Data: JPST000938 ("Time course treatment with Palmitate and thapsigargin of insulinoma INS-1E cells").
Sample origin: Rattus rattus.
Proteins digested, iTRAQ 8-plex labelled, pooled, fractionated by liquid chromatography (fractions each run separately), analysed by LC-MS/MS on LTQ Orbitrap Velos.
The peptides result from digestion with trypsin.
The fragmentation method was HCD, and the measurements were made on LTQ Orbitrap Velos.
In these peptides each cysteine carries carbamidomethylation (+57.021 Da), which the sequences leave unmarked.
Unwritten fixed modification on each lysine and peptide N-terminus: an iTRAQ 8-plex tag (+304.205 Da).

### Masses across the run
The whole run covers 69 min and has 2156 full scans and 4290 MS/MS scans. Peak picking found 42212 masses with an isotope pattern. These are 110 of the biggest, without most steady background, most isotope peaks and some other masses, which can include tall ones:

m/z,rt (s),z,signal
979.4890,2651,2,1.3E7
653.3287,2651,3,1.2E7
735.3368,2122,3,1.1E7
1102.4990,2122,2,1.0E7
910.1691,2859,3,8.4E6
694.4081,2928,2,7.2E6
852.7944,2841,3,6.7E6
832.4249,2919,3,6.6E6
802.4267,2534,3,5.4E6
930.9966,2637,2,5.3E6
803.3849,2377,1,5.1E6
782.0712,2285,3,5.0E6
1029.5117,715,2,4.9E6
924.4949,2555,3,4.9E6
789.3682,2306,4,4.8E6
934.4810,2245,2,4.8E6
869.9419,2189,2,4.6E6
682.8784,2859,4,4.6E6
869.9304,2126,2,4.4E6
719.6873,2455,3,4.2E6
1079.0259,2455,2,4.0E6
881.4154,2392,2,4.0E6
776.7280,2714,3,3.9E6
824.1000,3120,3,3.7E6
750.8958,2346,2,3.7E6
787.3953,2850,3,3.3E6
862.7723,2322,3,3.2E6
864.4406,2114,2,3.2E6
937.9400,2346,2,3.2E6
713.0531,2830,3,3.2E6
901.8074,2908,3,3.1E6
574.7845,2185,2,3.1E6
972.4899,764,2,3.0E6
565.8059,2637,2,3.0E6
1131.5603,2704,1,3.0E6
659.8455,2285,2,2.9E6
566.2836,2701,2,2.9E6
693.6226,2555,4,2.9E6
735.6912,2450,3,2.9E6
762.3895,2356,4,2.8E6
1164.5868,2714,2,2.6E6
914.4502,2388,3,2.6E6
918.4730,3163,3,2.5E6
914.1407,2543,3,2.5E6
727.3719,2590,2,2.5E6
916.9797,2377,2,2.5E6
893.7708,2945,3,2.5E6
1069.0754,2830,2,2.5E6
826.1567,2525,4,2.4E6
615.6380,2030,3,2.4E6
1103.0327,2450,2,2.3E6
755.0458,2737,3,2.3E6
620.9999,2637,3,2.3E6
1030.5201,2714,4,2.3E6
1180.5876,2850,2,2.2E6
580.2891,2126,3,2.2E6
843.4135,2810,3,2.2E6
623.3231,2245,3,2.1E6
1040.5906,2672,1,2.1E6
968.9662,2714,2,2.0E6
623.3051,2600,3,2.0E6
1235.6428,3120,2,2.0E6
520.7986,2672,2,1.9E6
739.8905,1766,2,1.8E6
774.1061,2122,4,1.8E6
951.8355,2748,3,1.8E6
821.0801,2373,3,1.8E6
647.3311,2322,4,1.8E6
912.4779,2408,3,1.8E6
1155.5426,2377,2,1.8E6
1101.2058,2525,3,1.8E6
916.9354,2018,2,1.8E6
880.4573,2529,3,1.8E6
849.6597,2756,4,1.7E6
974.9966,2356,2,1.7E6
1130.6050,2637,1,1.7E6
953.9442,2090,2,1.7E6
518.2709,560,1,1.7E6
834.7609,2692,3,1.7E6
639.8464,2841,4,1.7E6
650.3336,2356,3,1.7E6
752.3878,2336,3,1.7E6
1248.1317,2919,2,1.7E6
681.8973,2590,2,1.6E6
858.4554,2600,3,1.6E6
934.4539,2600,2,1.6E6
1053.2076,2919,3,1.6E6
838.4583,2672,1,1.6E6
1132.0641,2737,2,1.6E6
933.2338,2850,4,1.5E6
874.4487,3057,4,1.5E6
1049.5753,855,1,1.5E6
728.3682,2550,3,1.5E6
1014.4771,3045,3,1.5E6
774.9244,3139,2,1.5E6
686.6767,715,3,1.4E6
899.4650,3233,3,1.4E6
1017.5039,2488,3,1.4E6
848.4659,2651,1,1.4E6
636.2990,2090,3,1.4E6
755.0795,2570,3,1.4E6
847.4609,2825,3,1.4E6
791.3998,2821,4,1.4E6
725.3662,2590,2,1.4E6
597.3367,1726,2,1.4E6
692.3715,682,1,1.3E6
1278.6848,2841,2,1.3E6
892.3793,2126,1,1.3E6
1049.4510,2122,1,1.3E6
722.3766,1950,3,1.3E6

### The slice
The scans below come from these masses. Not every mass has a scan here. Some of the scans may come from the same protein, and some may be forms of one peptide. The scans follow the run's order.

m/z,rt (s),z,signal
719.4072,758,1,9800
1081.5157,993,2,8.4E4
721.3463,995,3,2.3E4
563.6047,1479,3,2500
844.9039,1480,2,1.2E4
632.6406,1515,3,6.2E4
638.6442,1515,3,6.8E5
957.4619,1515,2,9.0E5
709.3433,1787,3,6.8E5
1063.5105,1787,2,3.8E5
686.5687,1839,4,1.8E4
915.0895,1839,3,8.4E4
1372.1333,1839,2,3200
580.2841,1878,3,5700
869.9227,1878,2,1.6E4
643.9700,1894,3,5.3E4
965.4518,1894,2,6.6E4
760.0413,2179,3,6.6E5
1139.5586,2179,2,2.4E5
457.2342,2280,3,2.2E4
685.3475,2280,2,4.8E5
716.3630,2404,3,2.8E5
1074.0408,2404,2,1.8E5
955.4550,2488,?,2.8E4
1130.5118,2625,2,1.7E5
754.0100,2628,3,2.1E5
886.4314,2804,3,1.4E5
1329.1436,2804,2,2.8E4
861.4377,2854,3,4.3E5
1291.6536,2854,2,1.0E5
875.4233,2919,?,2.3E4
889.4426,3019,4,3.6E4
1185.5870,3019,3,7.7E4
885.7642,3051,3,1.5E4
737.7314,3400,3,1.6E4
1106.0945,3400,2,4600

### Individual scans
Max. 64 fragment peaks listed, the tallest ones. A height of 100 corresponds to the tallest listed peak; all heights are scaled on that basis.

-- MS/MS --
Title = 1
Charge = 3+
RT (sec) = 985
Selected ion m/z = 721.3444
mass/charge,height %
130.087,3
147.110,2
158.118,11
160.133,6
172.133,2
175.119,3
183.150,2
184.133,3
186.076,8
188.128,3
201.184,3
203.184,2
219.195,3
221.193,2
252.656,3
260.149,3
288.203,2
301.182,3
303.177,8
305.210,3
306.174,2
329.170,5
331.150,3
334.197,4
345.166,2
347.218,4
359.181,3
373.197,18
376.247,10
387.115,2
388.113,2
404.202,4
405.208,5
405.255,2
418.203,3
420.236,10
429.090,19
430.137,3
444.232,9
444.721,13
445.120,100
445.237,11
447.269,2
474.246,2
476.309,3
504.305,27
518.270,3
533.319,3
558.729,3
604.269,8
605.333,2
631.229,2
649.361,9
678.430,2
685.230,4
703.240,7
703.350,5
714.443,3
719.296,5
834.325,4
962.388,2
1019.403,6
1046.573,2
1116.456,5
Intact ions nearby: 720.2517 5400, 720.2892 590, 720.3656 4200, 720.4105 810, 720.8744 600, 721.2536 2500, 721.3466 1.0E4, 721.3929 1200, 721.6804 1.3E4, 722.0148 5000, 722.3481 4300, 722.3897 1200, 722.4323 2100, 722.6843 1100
Matched peaks: 175.12 (y(1) +R) | 303.18 (y(3) +AG) | 418.20 (y(4) +D) | 604.27 (y(6) +GE) | 719.30 (y(7) +D) | 834.33 (y(8) +D) | 962.39 (y(9) +Q) | 1019.40 (y(10) +G) | 1116.46 (y(11) +P) | 558.73 (y(11)(2+)) | 376.25 (b(1) +A) | 504.31 (b(2) +Q) | 714.44 (b(4) +PL) | 1046.57 (b(8)) | 476.31 (a(2)) | 305.21 (whole tag)
Interpretation: AQPLSSGTPGQDDGEDAGR (99%)
From: Homeobox protein cut-like 1 (Cux1, P53565, Rattus norvegicus)

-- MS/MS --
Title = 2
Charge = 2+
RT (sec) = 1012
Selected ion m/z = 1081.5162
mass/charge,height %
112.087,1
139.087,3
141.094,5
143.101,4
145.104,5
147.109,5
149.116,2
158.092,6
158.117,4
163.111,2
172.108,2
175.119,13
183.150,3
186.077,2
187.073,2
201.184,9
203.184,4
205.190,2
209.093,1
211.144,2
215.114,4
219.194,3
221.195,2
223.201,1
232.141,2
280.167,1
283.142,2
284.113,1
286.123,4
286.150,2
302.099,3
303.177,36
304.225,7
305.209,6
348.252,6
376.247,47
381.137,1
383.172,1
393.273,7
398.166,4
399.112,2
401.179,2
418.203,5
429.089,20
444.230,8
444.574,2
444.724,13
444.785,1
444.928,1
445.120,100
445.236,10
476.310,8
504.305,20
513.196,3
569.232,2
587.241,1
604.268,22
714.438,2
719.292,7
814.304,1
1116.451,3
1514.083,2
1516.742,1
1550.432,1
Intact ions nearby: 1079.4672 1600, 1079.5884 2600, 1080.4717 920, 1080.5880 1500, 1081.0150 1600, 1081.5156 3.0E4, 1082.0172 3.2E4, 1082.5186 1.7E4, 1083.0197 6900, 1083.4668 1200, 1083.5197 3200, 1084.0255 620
The same neutral mass as scan 1, in a different charge state and at about the same time. Shared peaks include that scan's b(2), b(4), y(1), y(3), y(4), y(6), y(7) and y(11).
Matched peaks: 175.12 (y(1) +R) | 232.14 (y(2) +G) | 303.18 (y(3) +A) | 418.20 (y(4) +D) | 604.27 (y(6) +GE) | 719.29 (y(7) +D) | 1116.45 (y(11)) | 376.25 (b(1) +A) | 504.31 (b(2) +Q) | 714.44 (b(4) +PL) | 158.09 (y(1)-NH3) | 215.11 (y(2)-NH3) | 286.15 (y(3)-NH3) | 401.18 (y(4)-NH3) | 587.24 (y(6)-NH3) | 348.25 (a(1)) | 476.31 (a(2)) | 183.15 (int(PL-CO)) | 187.07 (int(GE)) | 211.14 (int(PL)) | 283.14 (int(PGQ)) | 302.10 (int(DGE)) | 398.17 (int(PGQD)) | 513.20 (int(PGQDD)) | 112.09 (immonium R-NH3) | 305.21 (whole tag)
Interpretation: AQPLSSGTPGQDDGEDAGR (99%)
From: Homeobox protein cut-like 1 (Cux1, P53565, Rattus norvegicus)

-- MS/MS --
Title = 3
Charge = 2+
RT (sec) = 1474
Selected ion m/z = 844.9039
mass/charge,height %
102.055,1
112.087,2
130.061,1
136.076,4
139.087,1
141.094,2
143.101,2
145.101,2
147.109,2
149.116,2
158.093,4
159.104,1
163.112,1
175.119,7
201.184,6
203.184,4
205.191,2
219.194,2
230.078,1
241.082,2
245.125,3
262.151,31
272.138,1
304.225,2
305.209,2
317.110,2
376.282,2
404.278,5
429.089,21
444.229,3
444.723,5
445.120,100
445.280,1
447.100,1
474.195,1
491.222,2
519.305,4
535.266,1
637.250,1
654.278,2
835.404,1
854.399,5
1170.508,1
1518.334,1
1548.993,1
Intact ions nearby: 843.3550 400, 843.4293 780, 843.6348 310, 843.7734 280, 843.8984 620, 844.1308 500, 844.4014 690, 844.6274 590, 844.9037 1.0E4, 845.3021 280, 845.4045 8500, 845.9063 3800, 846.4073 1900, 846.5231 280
Matched peaks: 175.12 (y(1) +R) | 262.15 (y(2) +S) | 491.22 (y(5) +GGD) | 654.28 (y(6) +Y) | 854.40 (y(8) +SL) | 1170.51 (y(11) +SND) | 404.28 (b(1) +V) | 519.31 (b(2) +D) | 835.40 (b(5) +SND) | 158.09 (y(1)-NH3) | 245.13 (y(2)-NH3) | 474.20 (y(5)-NH3) | 637.25 (y(6)-NH3) | 376.28 (a(1)) | 230.08 (int(GGD)) | 317.11 (int(DSN)) | 112.09 (immonium R-NH3) | 136.08 (immonium Y) | 305.21 (whole tag)
Interpretation: VDSNDSLYGGDSR (99%)
From: VPS35 endosomal protein-sorting factor-like (Vps35l, Q5XI83, Rattus norvegicus)

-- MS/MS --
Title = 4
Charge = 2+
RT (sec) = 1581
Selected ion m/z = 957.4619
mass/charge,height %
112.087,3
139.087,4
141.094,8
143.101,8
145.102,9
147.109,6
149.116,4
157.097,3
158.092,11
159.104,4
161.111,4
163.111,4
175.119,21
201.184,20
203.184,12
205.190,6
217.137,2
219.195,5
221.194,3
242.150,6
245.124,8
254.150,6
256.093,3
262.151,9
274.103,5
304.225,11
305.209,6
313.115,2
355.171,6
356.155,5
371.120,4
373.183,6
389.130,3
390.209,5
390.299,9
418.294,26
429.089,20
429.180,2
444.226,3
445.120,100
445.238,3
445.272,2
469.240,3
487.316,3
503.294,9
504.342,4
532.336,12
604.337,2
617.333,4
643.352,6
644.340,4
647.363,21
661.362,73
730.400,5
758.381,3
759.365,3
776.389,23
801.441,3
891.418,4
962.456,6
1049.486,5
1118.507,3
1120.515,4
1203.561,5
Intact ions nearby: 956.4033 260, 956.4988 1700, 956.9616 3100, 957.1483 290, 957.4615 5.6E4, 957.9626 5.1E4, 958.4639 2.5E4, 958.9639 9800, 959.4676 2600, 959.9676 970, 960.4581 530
Matched peaks: 175.12 (y(1) +R) | 262.15 (y(2) +S) | 390.21 (y(3) +Q) | 503.29 (y(4) +L) | 604.34 (y(5) +T) | 661.36 (y(6) +G) | 776.39 (y(7) +D) | 891.42 (y(8) +D) | 962.46 (y(9) +A) | 1049.49 (y(10) +S) | 1120.52 (y(11) +A) | 418.29 (b(1) +L) | 532.34 (b(2) +N) | 647.36 (b(3) +D) | 158.09 (y(1)-NH3) | 245.12 (y(2)-NH3) | 373.18 (y(3)-NH3) | 643.35 (y(6)-H2O) | 644.34 (y(6)-NH3) | 758.38 (y(7)-H2O) | 759.37 (y(7)-NH3) | 1203.56 (y(12)-CH4SO) | 730.40 (b(4)-CH4SO) | 801.44 (b(5)-CH4SO) | 390.30 (a(1)) | 504.34 (a(2)) | 242.15 (int(LQ)) | 256.09 (int(SAD-H2O)) | 274.10 (int(SAD)) | 389.13 (int(SADD)) | 112.09 (immonium R-NH3) | 305.21 (whole tag)
Interpretation: LNDM[Oxidation]ASADDGTLQSR (99%)
From: Ran-binding protein 3 (Ranbp3, A0A8I5ZVI9, Rattus norvegicus)

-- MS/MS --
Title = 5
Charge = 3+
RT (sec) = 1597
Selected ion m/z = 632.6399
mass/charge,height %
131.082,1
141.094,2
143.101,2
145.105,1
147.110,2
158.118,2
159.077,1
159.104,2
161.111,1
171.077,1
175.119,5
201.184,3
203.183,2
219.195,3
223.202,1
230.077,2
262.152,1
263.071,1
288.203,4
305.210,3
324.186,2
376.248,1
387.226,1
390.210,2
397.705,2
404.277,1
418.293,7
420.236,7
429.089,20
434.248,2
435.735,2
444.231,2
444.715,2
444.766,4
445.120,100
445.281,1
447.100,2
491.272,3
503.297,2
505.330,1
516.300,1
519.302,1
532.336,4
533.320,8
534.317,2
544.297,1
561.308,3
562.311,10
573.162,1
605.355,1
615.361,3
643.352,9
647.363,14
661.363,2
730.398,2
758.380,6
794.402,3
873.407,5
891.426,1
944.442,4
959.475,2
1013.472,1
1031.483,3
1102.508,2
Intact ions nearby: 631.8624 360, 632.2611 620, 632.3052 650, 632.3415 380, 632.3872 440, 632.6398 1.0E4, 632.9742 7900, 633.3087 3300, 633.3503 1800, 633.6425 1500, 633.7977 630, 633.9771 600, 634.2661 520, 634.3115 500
Relative to scan 4, this peptide measures about 18.01 Da lighter. Recurring here: that scan's b(1), b(2), b(3), y(1), y(2), y(3), y(4) and y(6). Shifted by that mass: scan 4's y(7) to 758.38, y(8) to 873.41, y(9) to 944.44, y(10) to 1031.48, y(11) to 1102.51.
Matched peaks: 175.12 (y(1) +R) | 262.15 (y(2) +S) | 390.21 (y(3) +Q) | 503.30 (y(4) +L) | 661.36 (y(6) +GT) | 758.38 (y(7) +D[Dehydrated]) | 873.41 (y(8) +D) | 944.44 (y(9) +A) | 1031.48 (y(10) +S) | 1102.51 (y(11) +A) | 418.29 (b(1) +L) | 532.34 (b(2) +N) | 647.36 (b(3) +D) | 794.40 (b(4) +M[Oxidation]) | 643.35 (y(6)-H2O) | 1013.47 (y(10)-H2O) | 730.40 (b(4)-CH4SO) | 305.21 (whole tag)
Interpretation: LNDM[Oxidation]ASADD[Dehydrated]GTLQSR (55%); or LNDM[Oxidation]ASADDGT[Dehydrated]LQSR (30%); or another sequence or form (15%)
The peaks do not settle the modification site.
From: Ran-binding protein 3 (Ranbp3, A0A8I5ZVI9, Rattus norvegicus)

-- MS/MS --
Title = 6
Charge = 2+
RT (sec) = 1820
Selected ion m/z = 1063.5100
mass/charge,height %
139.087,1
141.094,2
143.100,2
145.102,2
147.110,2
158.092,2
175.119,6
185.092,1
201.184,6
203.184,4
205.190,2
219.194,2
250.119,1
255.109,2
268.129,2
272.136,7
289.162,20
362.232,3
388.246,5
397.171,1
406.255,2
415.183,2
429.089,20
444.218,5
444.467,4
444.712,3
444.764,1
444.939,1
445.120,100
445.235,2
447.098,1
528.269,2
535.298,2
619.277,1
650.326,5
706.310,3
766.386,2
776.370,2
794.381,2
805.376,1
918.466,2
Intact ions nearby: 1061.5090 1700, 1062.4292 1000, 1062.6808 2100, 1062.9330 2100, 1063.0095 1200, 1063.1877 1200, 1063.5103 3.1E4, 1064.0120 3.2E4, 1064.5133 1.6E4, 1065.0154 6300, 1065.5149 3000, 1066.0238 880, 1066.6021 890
Matched peaks: 175.12 (y(1) +R) | 289.16 (y(2) +N) | 619.28 (y(6)) | 706.31 (y(7) +S) | 805.38 (y(8) +V) | 918.47 (y(9) +L) | 406.26 (b(1) +T) | 535.30 (b(2) +E) | 650.33 (b(3) +D) | 794.38 (b(5) +GS) | 158.09 (y(1)-NH3) | 272.14 (y(2)-NH3) | 776.37 (b(5)-H2O) | 766.39 (a(5)) | 415.18 (int(PSTE)) | 528.27 (int(PSTEL))
Interpretation: TEDGSPSTELVSGASDNR (99%)
From: Elongator complex protein 2 (Elp2, Q496Z0, Rattus norvegicus)

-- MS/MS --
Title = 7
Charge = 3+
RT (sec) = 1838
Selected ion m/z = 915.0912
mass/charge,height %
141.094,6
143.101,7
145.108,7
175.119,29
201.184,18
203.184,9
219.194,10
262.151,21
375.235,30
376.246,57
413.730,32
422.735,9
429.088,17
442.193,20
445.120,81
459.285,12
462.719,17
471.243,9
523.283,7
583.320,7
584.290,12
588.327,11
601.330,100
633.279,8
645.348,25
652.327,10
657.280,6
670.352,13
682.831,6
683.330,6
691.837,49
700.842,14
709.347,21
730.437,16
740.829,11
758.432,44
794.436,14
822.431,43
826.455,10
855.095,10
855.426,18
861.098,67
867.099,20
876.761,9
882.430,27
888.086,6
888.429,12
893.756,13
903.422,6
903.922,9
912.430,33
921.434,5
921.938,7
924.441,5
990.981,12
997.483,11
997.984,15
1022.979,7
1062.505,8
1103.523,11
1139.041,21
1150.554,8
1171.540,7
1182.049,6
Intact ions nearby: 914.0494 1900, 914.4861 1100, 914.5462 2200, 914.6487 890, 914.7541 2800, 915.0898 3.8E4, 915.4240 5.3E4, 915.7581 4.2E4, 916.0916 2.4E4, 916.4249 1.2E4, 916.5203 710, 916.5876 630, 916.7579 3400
Matched peaks: 175.12 (y(1) +R) | 262.15 (y(2) +S) | 375.24 (y(3) +L) | 601.33 (y(5) +PE) | 462.72 (y(7)(2+) +RS[Phospho]) | 633.28 (y(10)(2+) +PED) | 740.83 (y(12)(2+) +SQ) | 376.25 (b(1) +A) | 523.28 (b(2) +M[Oxidation]) | 652.33 (b(3) +E) | 709.35 (b(4) +G) | 822.43 (b(5) +I) | 583.32 (y(5)-H2O) | 670.35 (y(6)-H3PO4) | 826.46 (y(7)-H3PO4) | 413.73 (y(7)-H3PO4(2+)) | 471.24 (y(8)-H3PO4(2+)) | 691.84 (y(12)-H3PO4(2+)) | 912.43 (y(16)-H3PO4(2+)) | 997.48 (y(18)-H3PO4(2+)) | 459.29 (b(2)-CH4SO) | 588.33 (b(3)-CH4SO) | 645.35 (b(4)-CH4SO) | 758.43 (b(5)-CH4SO) | 1022.98 (b(16)-H3PO4(2+)) | 794.44 (a(5)) | 882.43 (precursor-H3PO4(3+)) | 893.76 (precursor-CH4SO(3+)) | 442.19 (int(PTQD)) | 657.28 (int(PTQDSQ)) | 997.98 (y(18)-H3PO4(2+)+i)
Interpretation: AM[Oxidation]EGIPTQDSQPEDRS[Phospho]PELSR (99%)
From: TRAF-type zinc finger domain-containing protein 1 (Trafd1, Q99MM4, Rattus norvegicus)

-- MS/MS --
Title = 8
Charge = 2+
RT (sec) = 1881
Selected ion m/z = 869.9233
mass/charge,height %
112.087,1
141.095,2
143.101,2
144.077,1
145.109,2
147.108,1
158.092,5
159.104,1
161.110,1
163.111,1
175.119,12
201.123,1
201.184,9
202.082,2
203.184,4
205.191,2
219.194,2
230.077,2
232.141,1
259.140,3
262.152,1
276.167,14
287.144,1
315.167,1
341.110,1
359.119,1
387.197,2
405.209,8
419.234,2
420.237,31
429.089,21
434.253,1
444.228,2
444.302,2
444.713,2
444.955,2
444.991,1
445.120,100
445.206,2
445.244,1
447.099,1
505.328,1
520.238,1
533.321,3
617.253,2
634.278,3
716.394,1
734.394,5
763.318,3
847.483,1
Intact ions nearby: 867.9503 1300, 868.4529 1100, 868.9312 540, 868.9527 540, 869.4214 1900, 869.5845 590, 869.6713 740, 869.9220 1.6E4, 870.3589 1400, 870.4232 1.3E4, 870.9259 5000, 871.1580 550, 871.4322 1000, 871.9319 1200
Matched peaks: 175.12 (y(1) +R) | 276.17 (y(2) +T) | 405.21 (y(3) +E) | 520.24 (y(4) +D) | 634.28 (y(5) +N) | 763.32 (y(6) +E) | 420.24 (b(1) +D) | 533.32 (b(2) +I) | 734.39 (b(4) +SN) | 847.48 (b(5) +L) | 158.09 (y(1)-NH3) | 259.14 (y(2)-NH3) | 387.20 (y(3)-H2O) | 617.25 (y(5)-NH3) | 716.39 (b(4)-H2O) | 505.33 (a(2)) | 315.17 (int(ISN)) | 341.11 (int(END-H2O)) | 359.12 (int(END)) | 112.09 (immonium R-NH3)
Interpretation: DISNLEENDETR (99%)
From: Sodium-dependent neutral amino acid transporter SLC6A17 (Slc6a17, P31662, Rattus norvegicus)

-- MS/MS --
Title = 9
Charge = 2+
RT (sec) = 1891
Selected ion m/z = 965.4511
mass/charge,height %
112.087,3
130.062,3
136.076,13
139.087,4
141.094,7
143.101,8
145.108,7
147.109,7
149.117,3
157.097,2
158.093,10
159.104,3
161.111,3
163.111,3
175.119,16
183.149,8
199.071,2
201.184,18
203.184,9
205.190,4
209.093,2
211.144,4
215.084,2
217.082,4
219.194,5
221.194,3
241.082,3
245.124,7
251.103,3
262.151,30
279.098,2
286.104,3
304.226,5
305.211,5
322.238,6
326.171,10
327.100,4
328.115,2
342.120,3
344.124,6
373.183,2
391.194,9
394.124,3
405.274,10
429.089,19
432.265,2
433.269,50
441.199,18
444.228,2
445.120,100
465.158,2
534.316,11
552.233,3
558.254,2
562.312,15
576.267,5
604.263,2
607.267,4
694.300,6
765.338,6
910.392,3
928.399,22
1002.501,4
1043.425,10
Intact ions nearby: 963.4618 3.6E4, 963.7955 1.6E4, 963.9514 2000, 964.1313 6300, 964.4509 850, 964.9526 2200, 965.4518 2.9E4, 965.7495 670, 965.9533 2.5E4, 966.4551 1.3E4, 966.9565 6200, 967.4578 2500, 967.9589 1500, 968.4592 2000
Matched peaks: 175.12 (y(1) +R) | 262.15 (y(2) +S) | 391.19 (y(3) +E) | 607.27 (y(5) +SE) | 694.30 (y(6) +S) | 765.34 (y(7) +A) | 928.40 (y(8) +Y) | 1043.43 (y(9) +D) | 433.27 (b(1) +Q) | 562.31 (b(2) +E) | 1002.50 (b(6)) | 158.09 (y(1)-NH3) | 245.12 (y(2)-NH3) | 373.18 (y(3)-H2O) | 910.39 (y(8)-H2O) | 405.27 (a(1)) | 534.32 (a(2)) | 183.15 (int(PL-CO)) | 199.07 (int(SE-H2O)) | 211.14 (int(PL)) | 217.08 (int(SE)) | 251.10 (int(DY-CO)) | 279.10 (int(DY)) | 326.17 (int(PLD)) | 394.12 (int(DDY)) | 441.20 (int(PLDD)) | 465.16 (int(DDYA)) | 604.26 (int(PLDDY)) | 112.09 (immonium R-NH3) | 136.08 (immonium Y) | 305.21 (whole tag)
Interpretation: QEPLDDYASSEESR (99%)
From: RCG45481, isoform CRA_a (Asb6, A6JU06, Rattus norvegicus)

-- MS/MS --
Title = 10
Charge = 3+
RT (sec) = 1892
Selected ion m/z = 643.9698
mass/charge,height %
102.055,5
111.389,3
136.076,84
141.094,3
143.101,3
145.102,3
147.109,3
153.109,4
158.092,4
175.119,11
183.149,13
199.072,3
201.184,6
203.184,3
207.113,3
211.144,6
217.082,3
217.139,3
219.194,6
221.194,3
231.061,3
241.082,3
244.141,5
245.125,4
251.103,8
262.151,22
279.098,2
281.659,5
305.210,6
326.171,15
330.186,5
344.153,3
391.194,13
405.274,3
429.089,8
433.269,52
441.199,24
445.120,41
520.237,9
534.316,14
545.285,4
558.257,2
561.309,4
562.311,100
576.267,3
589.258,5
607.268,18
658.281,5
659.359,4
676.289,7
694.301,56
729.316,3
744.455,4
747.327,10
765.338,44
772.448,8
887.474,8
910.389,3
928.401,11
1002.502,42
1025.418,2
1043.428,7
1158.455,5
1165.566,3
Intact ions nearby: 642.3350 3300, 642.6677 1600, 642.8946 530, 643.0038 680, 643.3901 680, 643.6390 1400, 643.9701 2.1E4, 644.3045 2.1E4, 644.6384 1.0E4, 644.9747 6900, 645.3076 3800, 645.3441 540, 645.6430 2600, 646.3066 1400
The same neutral mass as scan 9, at another charge and at about the same time. Recurring here: scan 9's y(1), y(2), y(3), y(5), y(6), y(7), y(8) and y(9).
Matched peaks: 175.12 (y(1) +R) | 262.15 (y(2) +S) | 391.19 (y(3) +E) | 520.24 (y(4) +E) | 607.27 (y(5) +S) | 694.30 (y(6) +S) | 765.34 (y(7) +A) | 928.40 (y(8) +Y) | 1043.43 (y(9) +D) | 1158.46 (y(10) +D) | 433.27 (b(1) +Q) | 562.31 (b(2) +E) | 772.45 (b(4) +PL) | 887.47 (b(5) +D) | 1002.50 (b(6) +D) | 1165.57 (b(7) +Y) | 158.09 (y(1)-NH3) | 244.14 (y(2)-H2O) | 245.13 (y(2)-NH3) | 589.26 (y(5)-H2O) | 676.29 (y(6)-H2O) | 747.33 (y(7)-H2O) | 910.39 (y(8)-H2O) | 1025.42 (y(9)-H2O) | 545.29 (b(2)-NH3) | 405.27 (a(1)) | 534.32 (a(2)) | 744.46 (a(4)) | 183.15 (int(PL-CO)) | 199.07 (int(SE-H2O)) | 211.14 (int(PL)) | 217.08 (int(SE)) | 231.06 (int(DD)) | 251.10 (int(DY-CO)) | 279.10 (int(DY)) | 326.17 (int(PLD)) | 441.20 (int(PLDD)) | 102.06 (immonium E) | 136.08 (immonium Y) | 305.21 (whole tag)
Interpretation: QEPLDDYASSEESR (99%)
From: RCG45481, isoform CRA_a (Asb6, A6JU06, Rattus norvegicus)

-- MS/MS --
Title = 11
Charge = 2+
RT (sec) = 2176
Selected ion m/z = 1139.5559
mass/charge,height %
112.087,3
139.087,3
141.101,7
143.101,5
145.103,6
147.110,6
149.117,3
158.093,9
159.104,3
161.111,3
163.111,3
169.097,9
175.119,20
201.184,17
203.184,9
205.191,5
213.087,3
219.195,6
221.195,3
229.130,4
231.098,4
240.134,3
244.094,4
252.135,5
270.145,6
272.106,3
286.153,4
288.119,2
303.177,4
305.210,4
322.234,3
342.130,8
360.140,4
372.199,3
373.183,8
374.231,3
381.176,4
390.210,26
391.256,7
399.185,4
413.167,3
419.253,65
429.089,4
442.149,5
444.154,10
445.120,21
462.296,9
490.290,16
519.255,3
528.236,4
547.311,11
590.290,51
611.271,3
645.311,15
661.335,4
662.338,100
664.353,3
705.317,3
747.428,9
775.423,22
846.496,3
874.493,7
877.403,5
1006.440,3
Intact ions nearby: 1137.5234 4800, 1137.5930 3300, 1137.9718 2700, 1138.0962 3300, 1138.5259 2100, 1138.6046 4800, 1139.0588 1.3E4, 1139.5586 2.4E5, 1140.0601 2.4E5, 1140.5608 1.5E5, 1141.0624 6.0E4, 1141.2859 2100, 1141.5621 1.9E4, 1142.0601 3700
Matched peaks: 175.12 (y(1) +R) | 303.18 (y(3) +GA) | 390.21 (y(4) +S) | 519.26 (y(5) +E) | 590.29 (y(6) +A) | 705.32 (y(7) +D) | 877.40 (y(9) +TA) | 1006.44 (y(10) +E) | 419.25 (b(1) +N) | 490.29 (b(2) +A) | 547.31 (b(3) +G) | 662.34 (b(4) +D) | 775.42 (b(5) +L) | 874.49 (b(6) +V) | 158.09 (y(1)-NH3) | 229.13 (y(2)-NH3) | 286.15 (y(3)-NH3) | 372.20 (y(4)-H2O) | 373.18 (y(4)-NH3) | 645.31 (b(4)-NH3) | 391.26 (a(1)) | 462.30 (a(2)) | 747.43 (a(5)) | 846.50 (a(6)) | 141.10 (int(PA-CO)) | 169.10 (int(PA)) | 213.09 (int(TE-H2O)) | 231.10 (int(TE)) | 244.09 (int(AGD)) | 252.14 (int(PAT-H2O)) | 270.15 (int(PAT)) | 288.12 (int(TAD)) | 342.13 (int(TEE-H2O)) | 360.14 (int(TEE)) | 399.19 (int(PATE)) | 528.24 (int(PATEE)) | 112.09 (immonium R-NH3) | 305.21 (whole tag)
Interpretation: NAGDLVPATEETADAESGAR (99%)
From: CDKN2A-interacting protein (Cdkn2aip, Q5U2X0, Rattus norvegicus)

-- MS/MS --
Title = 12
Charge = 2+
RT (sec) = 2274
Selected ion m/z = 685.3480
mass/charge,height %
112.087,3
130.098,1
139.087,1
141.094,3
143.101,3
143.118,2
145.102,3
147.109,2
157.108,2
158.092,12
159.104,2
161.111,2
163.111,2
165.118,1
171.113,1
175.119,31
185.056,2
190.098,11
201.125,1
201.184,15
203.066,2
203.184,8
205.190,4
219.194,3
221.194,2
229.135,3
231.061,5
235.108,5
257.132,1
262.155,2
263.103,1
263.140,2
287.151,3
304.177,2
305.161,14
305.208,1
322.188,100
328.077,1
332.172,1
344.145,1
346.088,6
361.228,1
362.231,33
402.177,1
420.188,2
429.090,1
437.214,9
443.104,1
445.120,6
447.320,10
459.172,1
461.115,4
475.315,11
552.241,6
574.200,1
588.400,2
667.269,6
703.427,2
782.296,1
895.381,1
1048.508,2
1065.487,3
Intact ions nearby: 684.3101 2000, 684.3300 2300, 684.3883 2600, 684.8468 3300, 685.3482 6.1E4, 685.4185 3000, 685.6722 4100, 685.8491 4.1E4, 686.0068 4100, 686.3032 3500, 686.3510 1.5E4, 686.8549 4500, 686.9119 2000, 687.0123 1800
Matched peaks: 175.12 (y(1) +R) | 322.19 (y(2) +F) | 437.21 (y(3) +D) | 552.24 (y(4) +D) | 667.27 (y(5) +D) | 782.30 (y(6) +D) | 895.38 (y(7) +I) | 362.23 (b(1) +G) | 475.32 (b(2) +I) | 588.40 (b(3) +I) | 703.43 (b(4) +D) | 1048.51 (b(7) +DDD) | 157.11 (y(1)-H2O) | 158.09 (y(1)-NH3) | 304.18 (y(2)-H2O) | 305.16 (y(2)-NH3) | 420.19 (y(3)-NH3) | 447.32 (a(2)) | 203.07 (int(DD-CO)) | 231.06 (int(DD)) | 235.11 (int(DF-CO)) | 263.10 (int(DF)) | 344.15 (int(IDD)) | 346.09 (int(DDD)) | 459.17 (int(IDDD)) | 461.12 (int(DDDD)) | 112.09 (immonium R-NH3) | 305.21 (whole tag)
Interpretation: GIIDDDDFR (99%)
From: RNA uridylyltransferase (Tut7, A0A8I6GE00, Rattus norvegicus)

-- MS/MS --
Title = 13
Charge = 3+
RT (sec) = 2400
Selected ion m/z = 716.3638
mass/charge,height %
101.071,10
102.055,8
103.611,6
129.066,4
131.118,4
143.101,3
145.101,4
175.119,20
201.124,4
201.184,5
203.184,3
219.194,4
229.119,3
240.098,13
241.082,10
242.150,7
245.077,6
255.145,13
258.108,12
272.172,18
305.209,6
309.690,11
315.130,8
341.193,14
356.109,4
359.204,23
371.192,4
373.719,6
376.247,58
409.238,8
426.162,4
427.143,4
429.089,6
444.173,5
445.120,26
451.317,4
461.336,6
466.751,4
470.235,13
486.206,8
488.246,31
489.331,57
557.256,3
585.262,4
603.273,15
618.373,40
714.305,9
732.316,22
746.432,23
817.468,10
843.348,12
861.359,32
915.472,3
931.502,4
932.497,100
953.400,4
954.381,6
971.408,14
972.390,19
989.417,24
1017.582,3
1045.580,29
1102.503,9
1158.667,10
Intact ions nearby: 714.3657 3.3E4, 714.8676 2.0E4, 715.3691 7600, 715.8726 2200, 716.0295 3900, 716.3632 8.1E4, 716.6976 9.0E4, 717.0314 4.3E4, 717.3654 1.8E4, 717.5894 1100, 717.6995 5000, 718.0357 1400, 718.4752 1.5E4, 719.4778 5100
Matched peaks: 175.12 (y(1) +R) | 272.17 (y(2) +P) | 359.20 (y(3) +S) | 488.25 (y(4) +E) | 603.27 (y(5) +D) | 732.32 (y(6) +E) | 861.36 (y(7) +E) | 989.42 (y(8) +Q) | 1102.50 (y(9) +L) | 376.25 (b(1) +A) | 489.33 (b(2) +I) | 618.37 (b(3) +E) | 746.43 (b(4) +Q) | 817.47 (b(5) +A) | 932.50 (b(6) +D) | 1045.58 (b(7) +L) | 1158.67 (b(8) +L) | 255.15 (y(2)-NH3) | 341.19 (y(3)-H2O) | 470.24 (y(4)-H2O) | 585.26 (y(5)-H2O) | 714.31 (y(6)-H2O) | 843.35 (y(7)-H2O) | 971.41 (y(8)-H2O) | 972.39 (y(8)-NH3) | 486.21 (y(8)-H2O(2+)) | 915.47 (b(6)-NH3) | 461.34 (a(2)) | 1017.58 (a(7)) | 201.12 (int(DL-CO)) | 229.12 (int(DL)) | 240.10 (int(EQ-H2O)) | 242.15 (int(LQ)) | 245.08 (int(ED)) | 258.11 (int(EQ)) | 315.13 (int(QAD)) | 371.19 (int(IEQ)) | 444.17 (int(EQAD)) | 101.07 (immonium Q) | 102.06 (immonium E) | 305.21 (whole tag)
Interpretation: AIEQADLLQEEDESPR (99%)
From: AP complex subunit sigma (Ap1s1_predicted, A6J051, Rattus norvegicus)

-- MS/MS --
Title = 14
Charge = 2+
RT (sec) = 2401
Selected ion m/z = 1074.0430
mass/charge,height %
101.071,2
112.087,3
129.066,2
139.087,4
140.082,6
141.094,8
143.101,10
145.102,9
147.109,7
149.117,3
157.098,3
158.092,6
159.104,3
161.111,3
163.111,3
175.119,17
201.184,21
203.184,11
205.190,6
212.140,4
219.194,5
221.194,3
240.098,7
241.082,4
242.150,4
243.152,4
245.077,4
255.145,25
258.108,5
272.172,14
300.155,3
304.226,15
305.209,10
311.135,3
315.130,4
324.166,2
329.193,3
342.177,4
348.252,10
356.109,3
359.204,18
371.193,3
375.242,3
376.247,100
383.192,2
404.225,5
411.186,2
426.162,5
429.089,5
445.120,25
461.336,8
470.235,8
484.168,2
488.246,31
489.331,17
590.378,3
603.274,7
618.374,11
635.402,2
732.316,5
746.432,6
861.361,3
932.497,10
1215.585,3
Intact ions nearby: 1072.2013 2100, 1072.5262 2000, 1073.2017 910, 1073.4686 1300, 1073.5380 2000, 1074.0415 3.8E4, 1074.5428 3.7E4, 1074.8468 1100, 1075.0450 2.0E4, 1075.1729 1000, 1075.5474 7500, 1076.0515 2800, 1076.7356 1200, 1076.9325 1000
The same neutral mass as scan 13, at another charge and at about the same time. Shared peaks include scan 13's b(6), y(1), y(2), y(3), y(4), y(5), y(6) and y(7).
Matched peaks: 175.12 (y(1) +R) | 272.17 (y(2) +P) | 359.20 (y(3) +S) | 488.25 (y(4) +E) | 603.27 (y(5) +D) | 732.32 (y(6) +E) | 861.36 (y(7) +E) | 1215.59 (y(10) +LLQ) | 376.25 (b(1) +A) | 489.33 (b(2) +I) | 618.37 (b(3) +E) | 746.43 (b(4) +Q) | 932.50 (b(6) +AD) | 158.09 (y(1)-NH3) | 255.15 (y(2)-NH3) | 342.18 (y(3)-NH3) | 470.24 (y(4)-H2O) | 348.25 (a(1)) | 461.34 (a(2)) | 590.38 (a(3)) | 240.10 (int(EQ-H2O)) | 242.15 (int(LQ)) | 245.08 (int(ED)) | 258.11 (int(EQ)) | 300.16 (int(ADL)) | 315.13 (int(QAD)) | 371.19 (int(IEQ)) | 101.07 (immonium Q) | 112.09 (immonium R-NH3) | 305.21 (whole tag)
Interpretation: AIEQADLLQEEDESPR (99%)
From: AP complex subunit sigma (Ap1s1_predicted, A6J051, Rattus norvegicus)

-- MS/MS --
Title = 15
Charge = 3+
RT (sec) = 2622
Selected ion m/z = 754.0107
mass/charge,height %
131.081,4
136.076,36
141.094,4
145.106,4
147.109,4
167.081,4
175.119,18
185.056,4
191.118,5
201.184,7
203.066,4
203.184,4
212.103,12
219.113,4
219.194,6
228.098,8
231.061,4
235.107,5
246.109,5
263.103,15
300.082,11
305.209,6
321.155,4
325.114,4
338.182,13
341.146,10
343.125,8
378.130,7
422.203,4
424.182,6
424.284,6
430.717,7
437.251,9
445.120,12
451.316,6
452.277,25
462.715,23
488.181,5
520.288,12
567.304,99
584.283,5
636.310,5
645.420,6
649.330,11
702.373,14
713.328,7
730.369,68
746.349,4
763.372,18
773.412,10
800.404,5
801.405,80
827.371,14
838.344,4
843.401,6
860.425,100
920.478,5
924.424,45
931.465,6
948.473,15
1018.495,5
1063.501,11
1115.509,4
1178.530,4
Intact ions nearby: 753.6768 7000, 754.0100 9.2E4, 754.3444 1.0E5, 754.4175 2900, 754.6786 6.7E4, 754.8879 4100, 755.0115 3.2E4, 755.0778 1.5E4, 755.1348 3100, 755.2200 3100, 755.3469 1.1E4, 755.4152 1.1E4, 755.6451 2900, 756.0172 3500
Matched peaks: 175.12 (y(1) +R) | 338.18 (y(2) +Y) | 437.25 (y(3) +V) | 584.28 (y(4) +M[Oxidation]) | 713.33 (y(5) +E) | 827.37 (y(6) +N) | 924.42 (y(7) +P) | 462.72 (y(7)(2+)) | 452.28 (b(1) +F) | 567.30 (b(2) +D) | 730.37 (b(3) +Y) | 801.41 (b(4) +A) | 948.47 (b(5) +F) | 1063.50 (b(6) +D) | 1178.53 (b(7) +D) | 321.16 (y(2)-NH3) | 520.29 (y(4)-CH4SO) | 649.33 (y(5)-CH4SO) | 763.37 (y(6)-CH4SO) | 860.43 (y(7)-CH4SO) | 430.72 (y(7)-CH4SO(2+)) | 931.47 (y(8)-CH4SO) | 1018.50 (y(9)-CH4SO) | 424.28 (a(1)) | 702.37 (a(3)) | 773.41 (a(4)) | 920.48 (a(5)) | 185.06 (int(DS-H2O)) | 191.12 (int(AF-CO)) | 203.07 (int(DS)) | 212.10 (int(PN)) | 219.11 (int(AF)) | 231.06 (int(DD)) | 235.11 (int(YA)) | 263.10 (int(FD)) | 341.15 (int(PNE)) | 378.13 (int(FDD)) | 488.18 (int(PNEM[Oxidation])) | 136.08 (immonium Y) | 305.21 (whole tag)
Interpretation: FDYAFDDSAPNEM[Oxidation]VYR (99%)
From: Kinesin-like protein KIF2A (Kif2a, Q9WV63, Rattus norvegicus)

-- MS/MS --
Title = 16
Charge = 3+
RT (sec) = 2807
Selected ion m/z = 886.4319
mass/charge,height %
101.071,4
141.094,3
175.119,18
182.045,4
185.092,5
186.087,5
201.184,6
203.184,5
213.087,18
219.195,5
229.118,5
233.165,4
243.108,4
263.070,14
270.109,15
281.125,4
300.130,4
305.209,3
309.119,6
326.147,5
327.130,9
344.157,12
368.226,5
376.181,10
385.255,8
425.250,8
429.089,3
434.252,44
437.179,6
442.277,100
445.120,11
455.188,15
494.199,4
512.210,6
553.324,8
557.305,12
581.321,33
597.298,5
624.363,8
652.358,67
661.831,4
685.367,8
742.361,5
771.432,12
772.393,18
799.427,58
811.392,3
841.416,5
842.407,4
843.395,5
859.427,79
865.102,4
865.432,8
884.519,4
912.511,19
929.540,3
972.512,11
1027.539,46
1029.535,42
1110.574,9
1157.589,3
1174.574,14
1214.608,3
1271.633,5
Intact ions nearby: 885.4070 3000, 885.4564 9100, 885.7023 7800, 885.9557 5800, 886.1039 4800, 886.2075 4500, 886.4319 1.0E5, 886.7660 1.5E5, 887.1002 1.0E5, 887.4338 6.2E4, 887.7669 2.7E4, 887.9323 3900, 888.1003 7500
Matched peaks: 175.12 (y(1) +R) | 385.26 (y(3) +PL) | 442.28 (y(4) +G) | 557.31 (y(5) +D) | 685.37 (y(6) +Q) | 772.39 (y(7) +S) | 859.43 (y(8) +S) | 972.51 (y(9) +I) | 1029.54 (y(10) +G) | 1157.59 (y(11) +Q) | 1214.61 (y(12) +G) | 742.36 (y(15)(2+) +PDG) | 434.25 (b(1) +E) | 581.32 (b(2) +F) | 652.36 (b(3) +A) | 799.43 (b(4) +F) | 912.51 (b(5) +L) | 1027.54 (b(6) +D) | 1174.57 (b(7) +M[Oxidation]) | 1271.63 (b(8) +P) | 368.23 (y(3)-NH3) | 425.25 (y(4)-NH3) | 841.42 (y(8)-H2O) | 842.41 (y(8)-NH3) | 1110.57 (b(7)-CH4SO) | 553.32 (a(2)) | 624.36 (a(3)) | 771.43 (a(4)) | 884.52 (a(5)) | 865.10 (precursor-CH4SO(3+)) | 185.09 (int(PD-CO)) | 186.09 (int(GQ)) | 213.09 (int(PD)) | 229.12 (int(LD)) | 243.11 (int(GGQ)) | 263.07 (int(DM[Oxidation])) | 270.11 (int(PDG)) | 300.13 (int(GGQG)) | 327.13 (int(PDGG)) | 376.18 (int(FLD)) | 455.19 (int(PDGGQ)) | 512.21 (int(PDGGQG)) | 101.07 (immonium Q) | 305.21 (whole tag) | 865.43 (precursor-CH4SO(3+)+i)
Interpretation: EFAFLDM[Oxidation]PDGGQGISSQDGPLR (99%)
From: Gasdermin E (Gsdme, F1MAG0, Rattus norvegicus)

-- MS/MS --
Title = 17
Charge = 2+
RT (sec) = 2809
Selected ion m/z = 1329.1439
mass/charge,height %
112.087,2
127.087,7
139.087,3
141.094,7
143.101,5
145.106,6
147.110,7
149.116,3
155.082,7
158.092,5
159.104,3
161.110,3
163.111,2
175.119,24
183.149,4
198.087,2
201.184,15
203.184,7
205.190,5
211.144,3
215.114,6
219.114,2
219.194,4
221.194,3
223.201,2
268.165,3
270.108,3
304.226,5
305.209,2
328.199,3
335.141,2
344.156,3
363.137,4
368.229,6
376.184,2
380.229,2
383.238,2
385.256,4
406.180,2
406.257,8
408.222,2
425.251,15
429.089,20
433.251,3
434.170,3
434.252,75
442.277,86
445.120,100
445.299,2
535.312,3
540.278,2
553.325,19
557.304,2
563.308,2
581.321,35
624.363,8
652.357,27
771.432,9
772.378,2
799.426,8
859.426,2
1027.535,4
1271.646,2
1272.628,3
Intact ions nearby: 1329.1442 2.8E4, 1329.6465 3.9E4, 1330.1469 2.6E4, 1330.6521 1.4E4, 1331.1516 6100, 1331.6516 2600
Same neutral mass as scan 16, at another charge and at about the same time. The peaks in common include that scan's b(4), b(6), b(8), y(1), y(3), y(4), y(5) and y(8).
Matched peaks: 175.12 (y(1) +R) | 385.26 (y(3) +PL) | 442.28 (y(4) +G) | 557.30 (y(5) +D) | 859.43 (y(8) +SSQ) | 434.25 (b(1) +E) | 581.32 (b(2) +F) | 652.36 (b(3) +A) | 799.43 (b(4) +F) | 1027.54 (b(6) +LD) | 1271.65 (b(8) +M[Oxidation]P) | 158.09 (y(1)-NH3) | 368.23 (y(3)-NH3) | 425.25 (y(4)-NH3) | 540.28 (y(5)-NH3) | 563.31 (b(2)-H2O) | 406.26 (a(1)) | 553.33 (a(2)) | 624.36 (a(3)) | 771.43 (a(4)) | 127.09 (int(GP-CO)) | 155.08 (int(GP)) | 183.15 (int(PL-CO)) | 211.14 (int(PL)) | 219.11 (int(FA)) | 268.17 (int(GPL)) | 270.11 (int(PDG)) | 376.18 (int(FLD)) | 112.09 (immonium R-NH3) | 305.21 (whole tag)
Interpretation: EFAFLDM[Oxidation]PDGGQGISSQDGPLR (99%)
From: Gasdermin E (Gsdme, F1MAG0, Rattus norvegicus)

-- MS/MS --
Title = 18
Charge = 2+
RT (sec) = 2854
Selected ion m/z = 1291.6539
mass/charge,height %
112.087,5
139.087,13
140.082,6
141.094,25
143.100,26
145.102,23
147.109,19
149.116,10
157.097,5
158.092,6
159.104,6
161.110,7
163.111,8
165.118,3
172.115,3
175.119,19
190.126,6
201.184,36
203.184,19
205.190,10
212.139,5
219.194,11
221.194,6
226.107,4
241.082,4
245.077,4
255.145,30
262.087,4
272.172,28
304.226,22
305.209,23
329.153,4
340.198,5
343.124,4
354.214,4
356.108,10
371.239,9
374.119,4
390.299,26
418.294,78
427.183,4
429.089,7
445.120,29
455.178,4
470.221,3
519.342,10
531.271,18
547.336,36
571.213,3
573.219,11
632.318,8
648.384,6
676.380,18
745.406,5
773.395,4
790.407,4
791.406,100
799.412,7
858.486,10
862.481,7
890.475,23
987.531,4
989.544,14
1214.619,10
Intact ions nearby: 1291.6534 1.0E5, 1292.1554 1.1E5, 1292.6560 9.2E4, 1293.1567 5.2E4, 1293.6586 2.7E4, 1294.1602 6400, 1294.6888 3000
Matched peaks: 175.12 (y(1) +R) | 272.17 (y(2) +P) | 371.24 (y(3) +V) | 531.27 (y(4) +C) | 632.32 (y(5) +T) | 745.41 (y(6) +L) | 858.49 (y(7) +L) | 987.53 (y(8) +E) | 418.29 (b(1) +I) | 547.34 (b(2) +E) | 676.38 (b(3) +E) | 791.41 (b(4) +D) | 890.48 (b(5) +V) | 989.54 (b(6) +V) | 158.09 (y(1)-NH3) | 255.15 (y(2)-NH3) | 354.21 (y(3)-NH3) | 1214.62 (y(11)-CH4SO) | 773.40 (b(4)-H2O) | 390.30 (a(1)) | 519.34 (a(2)) | 648.38 (a(3)) | 862.48 (a(5)) | 245.08 (int(ED)) | 262.09 (int(TC)) | 356.11 (int(EED-H2O)) | 374.12 (int(EED)) | 112.09 (immonium R-NH3) | 305.21 (whole tag)
Interpretation: IEEDVVVTDSGM[Oxidation]ELLTCVPR (99%)
From: Xaa-Pro dipeptidase (Pepd, Q5I0D7, Rattus norvegicus)

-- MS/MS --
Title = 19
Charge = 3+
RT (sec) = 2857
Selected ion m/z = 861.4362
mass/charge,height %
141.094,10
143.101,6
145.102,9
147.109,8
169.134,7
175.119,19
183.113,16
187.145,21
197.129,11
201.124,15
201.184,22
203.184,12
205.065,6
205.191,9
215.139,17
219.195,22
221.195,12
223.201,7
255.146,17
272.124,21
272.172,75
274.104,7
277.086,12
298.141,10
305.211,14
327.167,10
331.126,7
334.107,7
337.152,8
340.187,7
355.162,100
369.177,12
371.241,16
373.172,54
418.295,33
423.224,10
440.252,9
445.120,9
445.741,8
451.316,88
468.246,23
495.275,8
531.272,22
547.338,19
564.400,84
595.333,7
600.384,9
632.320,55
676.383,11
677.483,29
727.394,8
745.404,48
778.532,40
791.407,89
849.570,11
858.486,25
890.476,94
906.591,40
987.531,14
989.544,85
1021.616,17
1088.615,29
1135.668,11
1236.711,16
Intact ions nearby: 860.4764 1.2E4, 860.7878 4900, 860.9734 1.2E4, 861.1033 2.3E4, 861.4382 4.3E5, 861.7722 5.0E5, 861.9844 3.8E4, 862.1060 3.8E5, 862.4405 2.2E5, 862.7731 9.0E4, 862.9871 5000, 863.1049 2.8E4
Same neutral mass as scan 18, at another charge and at about the same time. The peaks in common include that scan's y(1), y(2), y(3), y(4), y(5), y(6), y(7) and y(8).
Matched peaks: 175.12 (y(1) +R) | 272.17 (y(2) +P) | 371.24 (y(3) +V) | 531.27 (y(4) +C) | 632.32 (y(5) +T) | 745.40 (y(6) +L) | 858.49 (y(7) +L) | 987.53 (y(8) +E) | 418.30 (b(1) +I) | 547.34 (b(2) +E) | 676.38 (b(3) +E) | 791.41 (b(4) +D) | 890.48 (b(5) +V) | 989.54 (b(6) +V) | 1088.62 (b(7) +V) | 255.15 (y(2)-NH3) | 727.39 (y(6)-H2O) | 169.13 (int(VP-CO)) | 183.11 (int(VT-H2O)) | 187.15 (int(LT-CO)) | 197.13 (int(VP)) | 201.12 (int(VT)) | 205.07 (int(GM[Oxidation])) | 215.14 (int(LT)) | 277.09 (int(M[Oxidation]E)) | 334.11 (int(GM[Oxidation]E)) | 305.21 (whole tag)
Interpretation: IEEDVVVTDSGM[Oxidation]ELLTCVPR (99%)
From: Xaa-Pro dipeptidase (Pepd, Q5I0D7, Rattus norvegicus)

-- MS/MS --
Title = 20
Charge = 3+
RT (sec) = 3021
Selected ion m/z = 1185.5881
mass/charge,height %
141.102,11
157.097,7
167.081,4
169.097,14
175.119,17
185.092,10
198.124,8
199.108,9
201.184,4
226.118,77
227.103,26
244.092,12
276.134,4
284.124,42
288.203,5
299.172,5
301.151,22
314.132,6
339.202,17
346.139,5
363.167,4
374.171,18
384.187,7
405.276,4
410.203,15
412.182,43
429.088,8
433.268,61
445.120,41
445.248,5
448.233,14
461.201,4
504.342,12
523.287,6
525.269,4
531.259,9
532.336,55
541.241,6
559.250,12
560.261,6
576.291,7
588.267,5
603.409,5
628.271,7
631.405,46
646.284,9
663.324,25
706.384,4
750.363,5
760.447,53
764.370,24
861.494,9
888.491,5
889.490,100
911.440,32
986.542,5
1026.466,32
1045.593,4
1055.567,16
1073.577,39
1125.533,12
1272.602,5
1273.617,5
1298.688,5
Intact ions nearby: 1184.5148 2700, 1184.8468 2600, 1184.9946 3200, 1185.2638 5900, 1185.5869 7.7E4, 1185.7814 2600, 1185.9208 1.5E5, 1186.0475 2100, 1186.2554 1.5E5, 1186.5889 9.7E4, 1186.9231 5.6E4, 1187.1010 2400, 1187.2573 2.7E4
Matched peaks: 175.12 (y(1) +R) | 288.20 (y(2) +L) | 448.23 (y(3) +C) | 576.29 (y(4) +Q) | 663.32 (y(5) +S) | 764.37 (y(6) +T) | 911.44 (y(7) +F) | 1026.47 (y(8) +D) | 1125.53 (y(9) +V) | 1272.60 (y(10) +F) | 433.27 (b(1) +Q) | 532.34 (b(2) +V) | 631.41 (b(3) +V) | 760.45 (b(4) +E) | 889.49 (b(5) +E) | 986.54 (b(6) +P) | 1073.58 (b(7) +S) | 1298.69 (b(9) +PQ) | 1055.57 (b(7)-H2O) | 405.28 (a(1)) | 504.34 (a(2)) | 603.41 (a(3)) | 861.49 (a(5)) | 1045.59 (a(7)) | 141.10 (int(PA-CO)) | 157.10 (int(PS-CO)) | 167.08 (int(PS-H2O)) | 169.10 (int(PA)) | 185.09 (int(PS)) | 198.12 (int(PQ-CO)) | 199.11 (int(EP-CO)) | 226.12 (int(PQ)) | 227.10 (int(EP)) | 244.09 (int(DQ)) | 276.13 (int(QF)) | 284.12 (int(PAD)) | 314.13 (int(EPS)) | 339.20 (int(PQL)) | 363.17 (int(QFS)) | 374.17 (int(PEF)) | 410.20 (int(PSPQ)) | 412.18 (int(PADQ)) | 461.20 (int(FSPE)) | 523.29 (int(PSPQL)) | 559.25 (int(PADQF)) | 588.27 (int(PEFVD)) | 646.28 (int(PADQFS)) | 560.26 (int(PADQF)+i) | 1273.62 (y(10)+i)
Interpretation: QVVEEPSPQLPADQFSPEFVDFTSQCLR (99%)
From: mitogen-activated protein kinase kinase (Map2k3, F7EXM7, Rattus norvegicus)

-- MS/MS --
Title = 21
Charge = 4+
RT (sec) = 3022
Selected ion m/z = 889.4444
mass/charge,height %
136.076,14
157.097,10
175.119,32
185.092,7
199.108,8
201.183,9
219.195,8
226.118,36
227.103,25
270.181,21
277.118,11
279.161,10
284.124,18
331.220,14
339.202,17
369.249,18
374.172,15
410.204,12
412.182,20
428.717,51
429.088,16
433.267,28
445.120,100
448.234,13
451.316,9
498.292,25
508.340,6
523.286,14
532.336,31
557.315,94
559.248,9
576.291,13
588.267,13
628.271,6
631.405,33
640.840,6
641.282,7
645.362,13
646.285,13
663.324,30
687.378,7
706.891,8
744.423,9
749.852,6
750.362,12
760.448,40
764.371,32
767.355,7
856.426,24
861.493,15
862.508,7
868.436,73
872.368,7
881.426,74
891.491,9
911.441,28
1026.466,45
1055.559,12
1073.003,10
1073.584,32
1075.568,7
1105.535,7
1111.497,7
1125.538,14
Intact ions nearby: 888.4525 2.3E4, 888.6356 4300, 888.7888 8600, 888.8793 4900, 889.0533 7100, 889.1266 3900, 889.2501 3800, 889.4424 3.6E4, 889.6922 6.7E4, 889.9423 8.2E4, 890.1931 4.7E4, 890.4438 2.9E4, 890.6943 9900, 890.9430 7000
Same neutral mass as scan 20, at another charge and at about the same time. The peaks in common include scan 20's y(1), y(3), y(4), y(5), y(6), y(7), y(8) and y(9).
Matched peaks: 175.12 (y(1) +R) | 448.23 (y(3) +CL) | 576.29 (y(4) +Q) | 663.32 (y(5) +S) | 764.37 (y(6) +T) | 911.44 (y(7) +F) | 1026.47 (y(8) +D) | 1125.54 (y(9) +V) | 749.85 (y(12)(2+) +PEF) | 433.27 (b(1) +Q) | 532.34 (b(2) +V) | 631.41 (b(3) +V) | 760.45 (b(4) +E) | 1073.58 (b(7) +EPS) | 374.17 (y(6)-NH3(2+)) | 1055.56 (b(7)-H2O) | 284.12 (int(PAD)) | 339.20 (int(PQL)) | 410.20 (int(PSPQ)) | 412.18 (int(PADQ)) | 523.29 (int(PSPQL)) | 559.25 (int(PADQF)) | 588.27 (int(PEFVD)) | 646.29 (int(PADQFS))
Interpretation: QVVEEPSPQLPADQFSPEFVDFTSQCLR (99%)
From: mitogen-activated protein kinase kinase (Map2k3, F7EXM7, Rattus norvegicus)

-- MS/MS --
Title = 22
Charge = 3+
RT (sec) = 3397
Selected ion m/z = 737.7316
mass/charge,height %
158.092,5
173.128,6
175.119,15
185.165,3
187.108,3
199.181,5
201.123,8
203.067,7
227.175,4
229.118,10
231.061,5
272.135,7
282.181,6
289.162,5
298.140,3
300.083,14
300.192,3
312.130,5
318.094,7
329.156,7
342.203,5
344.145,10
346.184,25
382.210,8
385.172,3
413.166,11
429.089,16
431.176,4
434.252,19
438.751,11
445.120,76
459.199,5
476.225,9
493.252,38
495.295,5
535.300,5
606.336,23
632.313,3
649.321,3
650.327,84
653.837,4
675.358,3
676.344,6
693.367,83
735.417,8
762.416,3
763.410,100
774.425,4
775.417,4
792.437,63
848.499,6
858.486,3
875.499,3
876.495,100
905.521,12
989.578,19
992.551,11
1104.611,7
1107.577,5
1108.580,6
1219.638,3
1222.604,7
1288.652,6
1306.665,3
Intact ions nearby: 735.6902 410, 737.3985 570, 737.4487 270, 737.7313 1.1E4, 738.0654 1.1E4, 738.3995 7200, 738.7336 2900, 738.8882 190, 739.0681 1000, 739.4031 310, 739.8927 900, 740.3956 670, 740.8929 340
Matched peaks: 175.12 (y(1) +R) | 289.16 (y(2) +N) | 346.18 (y(3) +G) | 493.25 (y(4) +F) | 606.34 (y(5) +L) | 693.37 (y(6) +S) | 792.44 (y(7) +V) | 905.52 (y(8) +L) | 992.55 (y(9) +S) | 1107.58 (y(10) +D) | 1222.60 (y(11) +D) | 434.25 (b(1) +E) | 535.30 (b(2) +T) | 650.33 (b(3) +D) | 763.41 (b(4) +L) | 876.50 (b(5) +L) | 989.58 (b(6) +L) | 1104.61 (b(7) +D) | 1219.64 (b(8) +D) | 1306.67 (b(9) +S) | 158.09 (y(1)-NH3) | 272.14 (y(2)-NH3) | 329.16 (y(3)-NH3) | 476.23 (y(4)-NH3) | 675.36 (y(6)-H2O) | 676.34 (y(6)-NH3) | 774.43 (y(7)-H2O) | 775.42 (y(7)-NH3) | 632.31 (b(3)-H2O) | 858.49 (b(5)-H2O) | 1288.65 (b(9)-H2O) | 735.42 (a(4)) | 848.50 (a(5)) | 173.13 (int(SL-CO)) | 187.11 (int(VS)) | 199.18 (int(LL-CO)) | 201.12 (int(SL)) | 203.07 (int(DS)) | 227.18 (int(LL)) | 229.12 (int(DL)) | 231.06 (int(DD)) | 282.18 (int(SLV-H2O)) | 300.08 (int(DDS-H2O)) | 300.19 (int(SLV)) | 318.09 (int(DDS)) | 342.20 (int(DLL)) | 344.15 (int(LDD)) | 431.18 (int(LDDS)) | 1108.58 (y(10)+i)
Interpretation: ETDLLLDDSLVSLFGNR (99%)
From: Peroxiredoxin-5, mitochondrial (Prdx5, Q9R063, Rattus norvegicus)

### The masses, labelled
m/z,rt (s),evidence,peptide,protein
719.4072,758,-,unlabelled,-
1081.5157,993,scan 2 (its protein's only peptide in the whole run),AQPLSSGTPGQDDGEDAGR,Cux1 (rests on one peptide)
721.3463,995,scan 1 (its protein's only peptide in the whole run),AQPLSSGTPGQDDGEDAGR,Cux1 (rests on one peptide)
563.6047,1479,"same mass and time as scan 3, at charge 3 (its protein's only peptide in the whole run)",VDSNDSLYGGDSR,Vps35l (rests on one peptide)
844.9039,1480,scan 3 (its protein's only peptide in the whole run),VDSNDSLYGGDSR,Vps35l (rests on one peptide)
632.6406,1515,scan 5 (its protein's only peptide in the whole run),LNDM[Oxidation]ASADD[Dehydrated]GTLQSR (site uncertain),Ranbp3 (rests on one peptide)
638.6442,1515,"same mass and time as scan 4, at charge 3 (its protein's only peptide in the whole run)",LNDM[Oxidation]ASADDGTLQSR,Ranbp3 (rests on one peptide)
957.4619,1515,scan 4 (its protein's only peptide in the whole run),LNDM[Oxidation]ASADDGTLQSR,Ranbp3 (rests on one peptide)
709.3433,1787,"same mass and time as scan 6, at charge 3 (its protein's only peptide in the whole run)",TEDGSPSTELVSGASDNR,Elp2 (rests on one peptide)
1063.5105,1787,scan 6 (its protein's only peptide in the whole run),TEDGSPSTELVSGASDNR,Elp2 (rests on one peptide)
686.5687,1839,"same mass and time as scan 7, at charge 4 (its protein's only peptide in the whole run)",AM[Oxidation]EGIPTQDSQPEDRS[Phospho]PELSR,Trafd1 (rests on one peptide)
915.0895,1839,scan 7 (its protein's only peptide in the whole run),AM[Oxidation]EGIPTQDSQPEDRS[Phospho]PELSR,Trafd1 (rests on one peptide)
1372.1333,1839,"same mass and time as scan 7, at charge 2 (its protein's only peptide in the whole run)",AM[Oxidation]EGIPTQDSQPEDRS[Phospho]PELSR,Trafd1 (rests on one peptide)
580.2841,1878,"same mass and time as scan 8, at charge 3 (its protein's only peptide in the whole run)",DISNLEENDETR,Slc6a17 (rests on one peptide)
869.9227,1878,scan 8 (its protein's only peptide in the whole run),DISNLEENDETR,Slc6a17 (rests on one peptide)
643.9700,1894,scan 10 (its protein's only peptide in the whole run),QEPLDDYASSEESR,Asb6 (rests on one peptide)
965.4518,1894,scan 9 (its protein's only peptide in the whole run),QEPLDDYASSEESR,Asb6 (rests on one peptide)
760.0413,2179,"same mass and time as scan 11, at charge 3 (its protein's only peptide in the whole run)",NAGDLVPATEETADAESGAR,Cdkn2aip (rests on one peptide)
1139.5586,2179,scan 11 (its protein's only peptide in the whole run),NAGDLVPATEETADAESGAR,Cdkn2aip (rests on one peptide)
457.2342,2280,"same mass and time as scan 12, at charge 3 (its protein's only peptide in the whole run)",GIIDDDDFR,Tut7 (rests on one peptide)
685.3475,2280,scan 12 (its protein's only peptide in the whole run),GIIDDDDFR,Tut7 (rests on one peptide)
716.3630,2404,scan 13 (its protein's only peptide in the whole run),AIEQADLLQEEDESPR,AP complex subunit sigma (A6J051) (rests on one peptide)
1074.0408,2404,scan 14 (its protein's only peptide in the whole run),AIEQADLLQEEDESPR,AP complex subunit sigma (A6J051) (rests on one peptide)
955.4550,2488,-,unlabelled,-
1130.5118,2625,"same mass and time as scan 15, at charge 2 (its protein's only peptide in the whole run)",FDYAFDDSAPNEM[Oxidation]VYR,Kif2a (rests on one peptide)
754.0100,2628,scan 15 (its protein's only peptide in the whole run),FDYAFDDSAPNEM[Oxidation]VYR,Kif2a (rests on one peptide)
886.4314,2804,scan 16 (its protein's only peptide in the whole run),EFAFLDM[Oxidation]PDGGQGISSQDGPLR,Gsdme (rests on one peptide)
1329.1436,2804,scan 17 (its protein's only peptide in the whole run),EFAFLDM[Oxidation]PDGGQGISSQDGPLR,Gsdme (rests on one peptide)
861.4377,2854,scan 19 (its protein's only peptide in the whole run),IEEDVVVTDSGM[Oxidation]ELLTCVPR,Pepd (rests on one peptide)
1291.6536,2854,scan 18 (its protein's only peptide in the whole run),IEEDVVVTDSGM[Oxidation]ELLTCVPR,Pepd (rests on one peptide)
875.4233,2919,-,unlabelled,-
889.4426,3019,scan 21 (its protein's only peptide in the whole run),QVVEEPSPQLPADQFSPEFVDFTSQCLR,Map2k3 (rests on one peptide)
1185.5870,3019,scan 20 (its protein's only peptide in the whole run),QVVEEPSPQLPADQFSPEFVDFTSQCLR,Map2k3 (rests on one peptide)
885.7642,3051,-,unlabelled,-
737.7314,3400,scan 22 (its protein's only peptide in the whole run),ETDLLLDDSLVSLFGNR,Prdx5 (rests on one peptide)
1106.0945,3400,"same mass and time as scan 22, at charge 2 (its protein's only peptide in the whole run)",ETDLLLDDSLVSLFGNR,Prdx5 (rests on one peptide)